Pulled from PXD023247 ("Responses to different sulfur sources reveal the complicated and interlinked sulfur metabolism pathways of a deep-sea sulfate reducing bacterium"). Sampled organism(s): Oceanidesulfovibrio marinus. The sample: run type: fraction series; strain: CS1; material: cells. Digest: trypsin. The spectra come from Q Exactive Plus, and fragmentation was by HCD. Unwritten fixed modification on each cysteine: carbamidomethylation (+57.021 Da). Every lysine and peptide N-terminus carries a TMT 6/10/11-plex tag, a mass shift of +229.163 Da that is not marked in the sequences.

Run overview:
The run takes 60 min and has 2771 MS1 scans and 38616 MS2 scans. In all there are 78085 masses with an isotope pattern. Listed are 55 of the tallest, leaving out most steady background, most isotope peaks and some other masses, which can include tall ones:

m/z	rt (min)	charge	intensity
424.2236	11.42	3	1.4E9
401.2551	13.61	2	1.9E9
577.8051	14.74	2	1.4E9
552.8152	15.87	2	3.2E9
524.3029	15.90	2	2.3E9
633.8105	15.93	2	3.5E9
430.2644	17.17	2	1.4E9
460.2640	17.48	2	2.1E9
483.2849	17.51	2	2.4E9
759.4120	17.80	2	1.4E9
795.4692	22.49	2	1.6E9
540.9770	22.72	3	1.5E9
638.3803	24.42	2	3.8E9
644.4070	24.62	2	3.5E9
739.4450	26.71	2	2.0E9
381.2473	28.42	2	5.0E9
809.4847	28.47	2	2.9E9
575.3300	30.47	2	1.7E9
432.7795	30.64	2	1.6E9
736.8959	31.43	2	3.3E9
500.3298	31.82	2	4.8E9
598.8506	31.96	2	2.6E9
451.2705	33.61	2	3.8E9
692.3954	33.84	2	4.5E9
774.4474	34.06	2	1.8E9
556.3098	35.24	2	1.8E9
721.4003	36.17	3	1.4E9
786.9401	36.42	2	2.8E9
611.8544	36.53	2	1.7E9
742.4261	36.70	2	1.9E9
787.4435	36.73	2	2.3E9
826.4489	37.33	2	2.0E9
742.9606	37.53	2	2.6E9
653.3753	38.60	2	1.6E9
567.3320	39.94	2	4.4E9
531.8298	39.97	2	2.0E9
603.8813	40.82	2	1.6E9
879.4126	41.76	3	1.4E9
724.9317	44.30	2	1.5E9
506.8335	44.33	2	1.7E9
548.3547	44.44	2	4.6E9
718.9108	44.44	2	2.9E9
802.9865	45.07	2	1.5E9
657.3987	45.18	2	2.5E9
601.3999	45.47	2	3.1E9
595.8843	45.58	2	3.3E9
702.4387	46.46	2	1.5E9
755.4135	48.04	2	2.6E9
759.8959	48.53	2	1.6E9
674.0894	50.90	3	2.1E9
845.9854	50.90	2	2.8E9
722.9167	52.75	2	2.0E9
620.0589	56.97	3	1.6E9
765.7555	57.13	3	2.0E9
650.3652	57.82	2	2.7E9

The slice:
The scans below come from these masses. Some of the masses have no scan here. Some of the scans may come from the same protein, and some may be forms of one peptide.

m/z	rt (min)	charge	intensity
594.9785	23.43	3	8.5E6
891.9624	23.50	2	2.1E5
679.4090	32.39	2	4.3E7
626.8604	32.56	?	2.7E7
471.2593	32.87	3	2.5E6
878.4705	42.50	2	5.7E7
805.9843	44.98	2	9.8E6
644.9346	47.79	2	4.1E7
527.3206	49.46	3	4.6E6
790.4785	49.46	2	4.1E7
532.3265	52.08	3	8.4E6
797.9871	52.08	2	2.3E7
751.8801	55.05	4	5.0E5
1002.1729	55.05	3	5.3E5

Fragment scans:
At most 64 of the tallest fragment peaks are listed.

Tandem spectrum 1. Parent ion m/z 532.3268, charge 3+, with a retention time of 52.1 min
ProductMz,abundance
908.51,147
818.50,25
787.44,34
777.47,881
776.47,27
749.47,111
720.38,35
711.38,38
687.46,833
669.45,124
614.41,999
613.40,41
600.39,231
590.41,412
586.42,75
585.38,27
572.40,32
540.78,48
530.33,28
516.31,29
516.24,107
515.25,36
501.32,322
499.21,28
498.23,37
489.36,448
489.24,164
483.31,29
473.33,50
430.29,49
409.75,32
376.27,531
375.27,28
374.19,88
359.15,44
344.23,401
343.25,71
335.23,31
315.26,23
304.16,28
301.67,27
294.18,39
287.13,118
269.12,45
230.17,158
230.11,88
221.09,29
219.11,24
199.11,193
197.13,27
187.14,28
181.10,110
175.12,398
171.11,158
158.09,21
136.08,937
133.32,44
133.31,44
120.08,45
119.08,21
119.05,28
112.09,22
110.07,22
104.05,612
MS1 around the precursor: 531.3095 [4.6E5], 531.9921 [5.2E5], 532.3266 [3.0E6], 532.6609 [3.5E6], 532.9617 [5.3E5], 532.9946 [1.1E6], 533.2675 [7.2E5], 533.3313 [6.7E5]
What it could be:
#1 LSALYMPTLK, 99%
Matched peaks:
  376.27 y1 +K
  489.36 y2 +L
  590.41 y3 +T
  687.46 y4 +P
  344.23 y4(2+)
  818.50 y5 +M
  409.75 y5(2+)
  343.25 b1 +L
  430.29 b2 +S
  501.32 b3 +A
  614.41 b4 +L
  777.47 b5 +Y
  908.51 b6 +M
  572.40 y3-H2O
  669.45 y4-H2O
  335.23 y4-H2O(2+)
  483.31 b3-H2O
  315.26 a1
  473.33 a3
  586.42 a4
  749.47 a5
  171.11 internal-PT-CO
  181.10 internal-PT-H2O
  199.11 internal-PT
  104.05 Imm-M
  136.08 Imm-Y
  230.17 tag ion

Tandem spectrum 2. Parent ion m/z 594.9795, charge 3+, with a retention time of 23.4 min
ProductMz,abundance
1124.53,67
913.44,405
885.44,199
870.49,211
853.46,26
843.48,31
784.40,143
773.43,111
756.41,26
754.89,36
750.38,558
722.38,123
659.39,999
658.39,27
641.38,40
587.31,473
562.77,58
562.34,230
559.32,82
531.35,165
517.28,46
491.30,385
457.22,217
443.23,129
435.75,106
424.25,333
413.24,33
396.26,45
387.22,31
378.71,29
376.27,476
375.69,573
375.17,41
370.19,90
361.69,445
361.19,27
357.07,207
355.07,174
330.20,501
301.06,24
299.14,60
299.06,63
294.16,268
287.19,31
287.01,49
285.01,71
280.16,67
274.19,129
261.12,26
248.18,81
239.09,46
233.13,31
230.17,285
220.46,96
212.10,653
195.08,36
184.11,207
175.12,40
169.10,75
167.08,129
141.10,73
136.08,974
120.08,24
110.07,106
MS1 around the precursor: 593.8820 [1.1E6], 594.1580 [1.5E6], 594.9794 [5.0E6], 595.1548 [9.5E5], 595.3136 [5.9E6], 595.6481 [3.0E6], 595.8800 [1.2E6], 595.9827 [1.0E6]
What it could be:
#1 GHYYYPNPADK, 99%
Matched peaks:
  376.27 y1 +K
  491.30 y2 +D
  562.34 y3 +A
  659.39 y4 +P
  330.20 y4(2+)
  773.43 y5 +N
  387.22 y5(2+)
  870.49 y6 +P
  435.75 y6(2+)
  517.28 y7(2+) +Y
  287.19 b1 +G
  424.25 b2 +H
  587.31 b3 +Y
  294.16 b3(2+)
  750.38 b4 +Y
  375.69 b4(2+)
  913.44 b5 +Y
  457.22 b5(2+)
  1124.53 b7 +PN
  562.77 b7(2+)
  641.38 y4-H2O
  756.41 y5-NH3
  378.71 y5-NH3(2+)
  853.46 y6-NH3
  396.26 a2
  559.32 a3
  722.38 a4
  885.44 a5
  141.10 internal-PA-CO
  169.10 internal-PA
  184.11 internal-PN-CO
  212.10 internal-PN
  233.13 internal-YP-CO
  261.12 internal-YP
  375.17 internal-YPN
  110.07 Imm-H
  136.08 Imm-Y
  230.17 tag ion

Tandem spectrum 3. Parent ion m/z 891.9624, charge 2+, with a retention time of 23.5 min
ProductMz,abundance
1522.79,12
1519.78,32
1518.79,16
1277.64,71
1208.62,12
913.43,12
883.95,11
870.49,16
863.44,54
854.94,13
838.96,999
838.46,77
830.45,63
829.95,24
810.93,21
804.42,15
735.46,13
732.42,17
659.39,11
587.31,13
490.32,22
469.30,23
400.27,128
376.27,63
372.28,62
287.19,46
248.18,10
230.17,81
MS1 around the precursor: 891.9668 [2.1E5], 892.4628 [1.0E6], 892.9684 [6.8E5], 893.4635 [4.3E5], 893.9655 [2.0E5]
Same neutral mass as scan 2, in a different charge state and at about the same time. Shared peaks include scan 2's b1, b3, b5, y1, y4 and y6.
What it could be:
#1 GHYYYPNPADK, 90%
Matched peaks:
  376.27 y1 +K
  659.39 y4 +PAD
  870.49 y6 +PN
  287.19 b1 +G
  587.31 b3 +HY
  913.43 b5 +YY
  230.17 tag ion

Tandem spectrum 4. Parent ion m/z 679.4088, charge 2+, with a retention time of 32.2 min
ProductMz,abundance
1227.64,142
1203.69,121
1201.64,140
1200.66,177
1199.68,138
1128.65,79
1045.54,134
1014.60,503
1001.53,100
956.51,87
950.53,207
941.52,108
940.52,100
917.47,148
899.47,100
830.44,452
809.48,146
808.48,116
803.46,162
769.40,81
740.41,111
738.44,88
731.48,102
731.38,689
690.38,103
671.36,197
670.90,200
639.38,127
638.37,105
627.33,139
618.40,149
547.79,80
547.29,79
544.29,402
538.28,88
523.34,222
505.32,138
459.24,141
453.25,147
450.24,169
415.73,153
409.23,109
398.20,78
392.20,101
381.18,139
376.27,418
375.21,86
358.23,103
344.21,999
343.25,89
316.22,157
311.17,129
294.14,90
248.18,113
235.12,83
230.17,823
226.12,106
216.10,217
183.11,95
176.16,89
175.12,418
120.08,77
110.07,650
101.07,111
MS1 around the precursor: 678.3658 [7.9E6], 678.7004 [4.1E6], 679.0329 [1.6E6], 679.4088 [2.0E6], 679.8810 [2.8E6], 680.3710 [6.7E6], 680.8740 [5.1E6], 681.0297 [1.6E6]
What it could be:
#1 NPGEILEK, 99%
Matched peaks:
  376.27 y1 +K
  505.32 y2 +E
  618.40 y3 +L
  731.48 y4 +I
  1014.60 y7 +PGE
  344.21 b1 +N
  627.33 b4 +PGE
  740.41 b5 +I
  316.22 a1
  670.90 precursor-NH3(2+)
  230.17 tag ion

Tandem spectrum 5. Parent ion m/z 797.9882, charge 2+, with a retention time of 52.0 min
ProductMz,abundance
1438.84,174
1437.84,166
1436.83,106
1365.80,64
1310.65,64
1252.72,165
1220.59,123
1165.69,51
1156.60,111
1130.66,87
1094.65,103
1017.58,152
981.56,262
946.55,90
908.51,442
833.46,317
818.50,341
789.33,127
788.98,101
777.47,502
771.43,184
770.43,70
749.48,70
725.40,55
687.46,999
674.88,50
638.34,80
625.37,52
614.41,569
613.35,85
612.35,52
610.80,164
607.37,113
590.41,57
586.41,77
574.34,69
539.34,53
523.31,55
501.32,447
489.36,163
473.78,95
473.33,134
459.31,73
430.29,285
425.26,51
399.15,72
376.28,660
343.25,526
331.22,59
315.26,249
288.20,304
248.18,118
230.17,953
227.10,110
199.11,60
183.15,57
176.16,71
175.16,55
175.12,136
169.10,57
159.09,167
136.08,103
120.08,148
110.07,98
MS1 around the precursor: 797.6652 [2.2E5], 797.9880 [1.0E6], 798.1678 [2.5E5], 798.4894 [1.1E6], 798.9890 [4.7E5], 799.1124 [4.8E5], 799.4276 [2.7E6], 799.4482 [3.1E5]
Same neutral mass as scan 1, at another charge and at about the same time. The peaks in common include scan 1's b4, b5, b6, y1, y2, y3, y4 and y5.
What it could be:
#1 LSALYMPTLK, 99%
Matched peaks:
  376.28 y1 +K
  489.36 y2 +L
  590.41 y3 +T
  687.46 y4 +P
  818.50 y5 +M
  981.56 y6 +Y
  1094.65 y7 +L
  1165.69 y8 +A
  1252.72 y9 +S
  343.25 b1 +L
  430.29 b2 +S
  501.32 b3 +A
  614.41 b4 +L
  777.47 b5 +Y
  908.51 b6 +M
  574.34 y8-H2O(2+)
  315.26 a1
  473.33 a3
  586.41 a4
  749.48 a5
  788.98 precursor-H2O(2+)
  199.11 internal-PT
  136.08 Imm-Y
  230.17 tag ion

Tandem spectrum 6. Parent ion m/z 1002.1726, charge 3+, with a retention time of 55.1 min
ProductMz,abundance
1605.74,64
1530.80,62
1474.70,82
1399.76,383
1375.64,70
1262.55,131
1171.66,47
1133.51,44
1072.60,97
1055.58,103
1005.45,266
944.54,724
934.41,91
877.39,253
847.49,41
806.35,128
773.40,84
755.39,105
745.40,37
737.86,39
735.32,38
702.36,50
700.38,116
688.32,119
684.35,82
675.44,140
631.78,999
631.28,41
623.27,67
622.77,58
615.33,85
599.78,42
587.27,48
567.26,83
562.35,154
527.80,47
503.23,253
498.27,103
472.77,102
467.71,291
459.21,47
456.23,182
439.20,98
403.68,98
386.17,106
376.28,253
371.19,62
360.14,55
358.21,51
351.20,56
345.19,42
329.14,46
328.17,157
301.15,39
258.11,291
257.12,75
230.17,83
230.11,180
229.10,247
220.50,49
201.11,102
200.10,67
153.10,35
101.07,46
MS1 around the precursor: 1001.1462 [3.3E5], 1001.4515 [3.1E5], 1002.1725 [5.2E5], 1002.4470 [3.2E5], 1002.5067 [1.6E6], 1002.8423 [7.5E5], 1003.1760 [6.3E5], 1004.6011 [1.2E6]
What it could be:
#1 DEM[Oxidation]NAAGAQEIVMPMVQPGDLWK, 99%
Matched peaks:
  376.28 y1 +K
  562.35 y2 +W
  675.44 y3 +L
  847.49 y5 +GD
  944.54 y6 +P
  472.77 y6(2+)
  1072.60 y7 +Q
  1171.66 y8 +V
  1399.76 y10 +PM
  700.38 y10(2+)
  1530.80 y11 +M
  345.19 b1 +D
  735.32 b4 +EM[Oxidation]N
  806.35 b5 +A
  877.39 b6 +A
  934.41 b7 +G
  1005.45 b8 +A
  1133.51 b9 +Q
  1262.55 b10 +E
  1375.64 b11 +I
  1474.70 b12 +V
  1605.74 b13 +M
  1055.58 y7-NH3
  527.80 y7-H2O(2+)
  456.23 b2-H2O
  200.10 internal-AQ
  201.11 internal-MP-CO
  229.10 internal-MP
  230.11 internal-QE-CO
  257.12 internal-NAA
  258.11 internal-QE
  328.17 internal-VMP
  329.14 internal-AQE
  360.14 internal-MPM
  371.19 internal-QEI
  386.17 internal-GAQE
  459.21 internal-VMPM
  101.07 Imm-Q
  230.17 tag ion

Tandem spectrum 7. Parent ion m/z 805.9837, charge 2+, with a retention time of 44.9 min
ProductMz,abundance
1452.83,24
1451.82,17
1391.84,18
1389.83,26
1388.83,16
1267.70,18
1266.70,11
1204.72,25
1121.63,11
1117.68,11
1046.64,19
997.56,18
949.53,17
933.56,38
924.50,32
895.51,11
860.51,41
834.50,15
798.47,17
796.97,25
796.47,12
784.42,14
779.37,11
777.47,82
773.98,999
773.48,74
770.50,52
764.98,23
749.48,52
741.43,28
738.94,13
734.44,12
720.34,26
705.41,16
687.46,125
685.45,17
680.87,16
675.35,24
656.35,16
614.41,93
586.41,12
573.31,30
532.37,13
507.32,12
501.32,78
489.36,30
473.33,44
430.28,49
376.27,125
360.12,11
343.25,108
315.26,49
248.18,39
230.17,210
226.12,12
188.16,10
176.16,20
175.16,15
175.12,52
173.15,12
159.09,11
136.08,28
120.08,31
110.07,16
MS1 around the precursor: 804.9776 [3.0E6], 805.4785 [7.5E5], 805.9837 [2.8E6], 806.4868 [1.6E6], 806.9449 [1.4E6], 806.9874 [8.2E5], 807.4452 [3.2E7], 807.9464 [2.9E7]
Compared with scan 5, this peptide measures about 15.99 Da heavier. The peaks in common include that scan's b1, b2, b3, b4, b5, y1, y2 and y4. Shifted by that mass: that scan's b6 to 924.50, y5 to 834.50, y6 to 997.56.
What it could be:
#1 LSALYM[Oxidation]PTLK, 99%
Matched peaks:
  376.27 y1 +K
  489.36 y2 +L
  687.46 y4 +PT
  834.50 y5 +M[Oxidation]
  997.56 y6 +Y
  343.25 b1 +L
  430.28 b2 +S
  501.32 b3 +A
  614.41 b4 +L
  777.47 b5 +Y
  924.50 b6 +M[Oxidation]
  770.50 y5-CH4SO
  933.56 y6-CH4SO
  1046.64 y7-CH4SO
  1117.68 y8-CH4SO
  1204.72 y9-CH4SO
  860.51 b6-CH4SO
  315.26 a1
  473.33 a3
  586.41 a4
  749.48 a5
  773.98 precursor-CH4SO(2+)
  796.97 precursor-H2O(2+)
  136.08 Imm-Y
  230.17 tag ion

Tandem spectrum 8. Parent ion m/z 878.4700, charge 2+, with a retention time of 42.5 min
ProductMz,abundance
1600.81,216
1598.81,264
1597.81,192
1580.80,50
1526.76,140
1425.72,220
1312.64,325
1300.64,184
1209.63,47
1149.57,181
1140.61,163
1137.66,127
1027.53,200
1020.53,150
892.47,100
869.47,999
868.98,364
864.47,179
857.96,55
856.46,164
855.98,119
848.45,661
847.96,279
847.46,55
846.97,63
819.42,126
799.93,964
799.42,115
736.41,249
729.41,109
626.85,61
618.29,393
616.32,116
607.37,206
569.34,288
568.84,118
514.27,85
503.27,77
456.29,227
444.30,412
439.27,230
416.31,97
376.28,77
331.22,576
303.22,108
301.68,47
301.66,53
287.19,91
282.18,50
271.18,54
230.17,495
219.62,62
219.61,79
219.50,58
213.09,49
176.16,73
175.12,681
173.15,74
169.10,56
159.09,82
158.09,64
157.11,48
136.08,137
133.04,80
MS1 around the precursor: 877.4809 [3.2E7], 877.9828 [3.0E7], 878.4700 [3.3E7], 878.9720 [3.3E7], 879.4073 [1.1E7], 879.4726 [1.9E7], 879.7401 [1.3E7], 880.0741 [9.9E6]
What it could be:
#1 TIYEQYLCPAIR, 99%
Matched peaks:
  175.12 y1 +R
  456.29 y4 +PAI
  616.32 y5 +C
  729.41 y6 +L
  892.47 y7 +Y
  1020.53 y8 +Q
  1149.57 y9 +E
  1312.64 y10 +Y
  1425.72 y11 +I
  331.22 b1 +T
  444.30 b2 +I
  607.37 b3 +Y
  736.41 b4 +E
  864.47 b5 +Q
  1027.53 b6 +Y
  1140.61 b7 +L
  1300.64 b8 +C
  157.11 y1-H2O
  158.09 y1-NH3
  271.18 y2-NH3
  439.27 y4-NH3
  303.22 a1
  416.31 a2
  869.47 precursor-H2O(2+)
  169.10 internal-PA
  282.18 internal-PAI
  133.04 Imm-C(cam)
  136.08 Imm-Y
  230.17 tag ion

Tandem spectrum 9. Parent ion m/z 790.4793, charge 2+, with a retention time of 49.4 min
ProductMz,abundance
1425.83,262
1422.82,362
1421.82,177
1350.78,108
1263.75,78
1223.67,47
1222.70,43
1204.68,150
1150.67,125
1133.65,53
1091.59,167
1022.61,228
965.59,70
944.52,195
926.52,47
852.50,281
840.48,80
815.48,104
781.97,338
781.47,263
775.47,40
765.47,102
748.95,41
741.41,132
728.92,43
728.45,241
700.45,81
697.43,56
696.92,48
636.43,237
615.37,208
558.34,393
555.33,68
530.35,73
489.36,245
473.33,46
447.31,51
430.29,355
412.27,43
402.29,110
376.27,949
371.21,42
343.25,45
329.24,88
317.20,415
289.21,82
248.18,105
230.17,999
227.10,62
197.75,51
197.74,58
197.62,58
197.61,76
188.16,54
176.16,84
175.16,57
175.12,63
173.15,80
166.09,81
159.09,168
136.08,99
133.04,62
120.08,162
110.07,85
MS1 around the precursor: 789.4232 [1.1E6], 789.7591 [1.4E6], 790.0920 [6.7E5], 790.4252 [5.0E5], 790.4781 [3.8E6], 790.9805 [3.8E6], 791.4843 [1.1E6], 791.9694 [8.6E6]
What it could be:
#1 SLQGLSEFIK, 99%
Matched peaks:
  376.27 y1 +K
  489.36 y2 +I
  636.43 y3 +F
  765.47 y4 +E
  852.50 y5 +S
  965.59 y6 +L
  1022.61 y7 +G
  1150.67 y8 +Q
  1263.75 y9 +L
  317.20 b1 +S
  430.29 b2 +L
  558.34 b3 +Q
  615.37 b4 +G
  728.45 b5 +L
  815.48 b6 +S
  944.52 b7 +E
  1091.59 b8 +F
  1204.68 b9 +I
  1133.65 y8-NH3
  412.27 b2-H2O
  926.52 b7-H2O
  289.21 a1
  402.29 a2
  530.35 a3
  700.45 a5
  781.47 precursor-H2O(2+)
  120.08 Imm-F
  230.17 tag ion
  781.97 precursor-H2O(2+) iso1

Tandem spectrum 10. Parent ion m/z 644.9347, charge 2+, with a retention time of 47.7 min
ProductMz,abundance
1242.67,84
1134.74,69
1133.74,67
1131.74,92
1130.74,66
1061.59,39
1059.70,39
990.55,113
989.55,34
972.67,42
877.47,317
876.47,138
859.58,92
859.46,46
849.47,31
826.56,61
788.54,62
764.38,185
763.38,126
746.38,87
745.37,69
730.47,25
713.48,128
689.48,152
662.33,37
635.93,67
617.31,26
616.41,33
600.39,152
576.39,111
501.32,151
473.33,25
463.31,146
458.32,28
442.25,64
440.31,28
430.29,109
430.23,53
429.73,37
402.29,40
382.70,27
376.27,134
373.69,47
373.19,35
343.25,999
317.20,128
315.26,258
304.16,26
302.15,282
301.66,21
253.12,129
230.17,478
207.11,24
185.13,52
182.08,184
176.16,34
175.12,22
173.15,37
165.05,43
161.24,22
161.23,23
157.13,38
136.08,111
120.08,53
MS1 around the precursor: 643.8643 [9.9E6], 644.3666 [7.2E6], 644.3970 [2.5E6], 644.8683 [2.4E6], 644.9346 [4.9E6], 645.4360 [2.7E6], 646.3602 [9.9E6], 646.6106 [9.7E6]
What it could be:
#1 SIAVLLSK, 99%
Matched peaks:
  376.27 y1 +K
  463.31 y2 +S
  576.39 y3 +L
  689.48 y4 +L
  788.54 y5 +V
  859.58 y6 +A
  972.67 y7 +I
  317.20 b1 +S
  430.29 b2 +I
  501.32 b3 +A
  600.39 b4 +V
  713.48 b5 +L
  826.56 b6 +L
  402.29 a2
  473.33 a3
  635.93 precursor-H2O(2+)
  230.17 tag ion

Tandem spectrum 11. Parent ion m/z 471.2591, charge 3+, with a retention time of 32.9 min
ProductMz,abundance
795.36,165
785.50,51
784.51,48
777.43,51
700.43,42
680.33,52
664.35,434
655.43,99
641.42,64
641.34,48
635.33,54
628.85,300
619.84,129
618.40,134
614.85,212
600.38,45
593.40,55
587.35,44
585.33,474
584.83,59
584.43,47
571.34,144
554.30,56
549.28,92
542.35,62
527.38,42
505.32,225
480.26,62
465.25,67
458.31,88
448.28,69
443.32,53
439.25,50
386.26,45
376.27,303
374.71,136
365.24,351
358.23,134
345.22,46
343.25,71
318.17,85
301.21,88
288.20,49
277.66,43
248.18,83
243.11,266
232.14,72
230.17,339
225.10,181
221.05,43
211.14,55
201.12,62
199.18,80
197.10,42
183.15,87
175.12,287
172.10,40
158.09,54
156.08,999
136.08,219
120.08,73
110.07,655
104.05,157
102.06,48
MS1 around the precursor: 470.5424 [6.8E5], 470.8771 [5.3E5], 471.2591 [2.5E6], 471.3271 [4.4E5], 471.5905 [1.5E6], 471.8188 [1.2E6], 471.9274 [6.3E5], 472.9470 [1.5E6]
What it could be: no confident match

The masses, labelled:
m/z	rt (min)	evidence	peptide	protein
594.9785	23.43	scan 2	GHYYYPNPADK	Uncharacterized protein (A0ABX6NKK2)
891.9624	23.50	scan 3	GHYYYPNPADK	Uncharacterized protein (A0ABX6NKK2)
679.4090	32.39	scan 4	NPGEILEK	Chromosome partitioning protein ParA (A0A6P1ZQX6)
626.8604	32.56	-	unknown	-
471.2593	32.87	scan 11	unknown	-
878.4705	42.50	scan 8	TIYEQYLCPAIR	Chromosome partitioning protein ParA (A0A6P1ZQX6)
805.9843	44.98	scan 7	LSALYM[Oxidation]PTLK	proS
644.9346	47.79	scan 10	SIAVLLSK	Chromosome partitioning protein ParA (A0A6P1ZQX6)
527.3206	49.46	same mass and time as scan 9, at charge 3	SLQGLSEFIK	Chromosome partitioning protein ParA (A0A6P1ZQX6)
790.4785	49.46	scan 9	SLQGLSEFIK	Chromosome partitioning protein ParA (A0A6P1ZQX6)
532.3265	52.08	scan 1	LSALYMPTLK	proS
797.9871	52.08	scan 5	LSALYMPTLK	proS
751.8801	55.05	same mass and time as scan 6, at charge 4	DEM[Oxidation]NAAGAQEIVMPMVQPGDLWK	proS
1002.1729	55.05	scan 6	DEM[Oxidation]NAAGAQEIVMPMVQPGDLWK	proS

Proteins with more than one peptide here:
- Scans 1, 5, 6 and 7: 2 peptides of Proline--tRNA ligase (proS, A0A6P1ZGF5). These scans cover residues 3-12 and 59-81 of its 576 residues.
- Scans 4, 8, 9 and 10: 4 peptides of Chromosome partitioning protein ParA (DQK91_01730, A0A6P1ZQX6). These scans cover residues 42-49, 189-198, 226-233 and 236-247 of its 292 residues.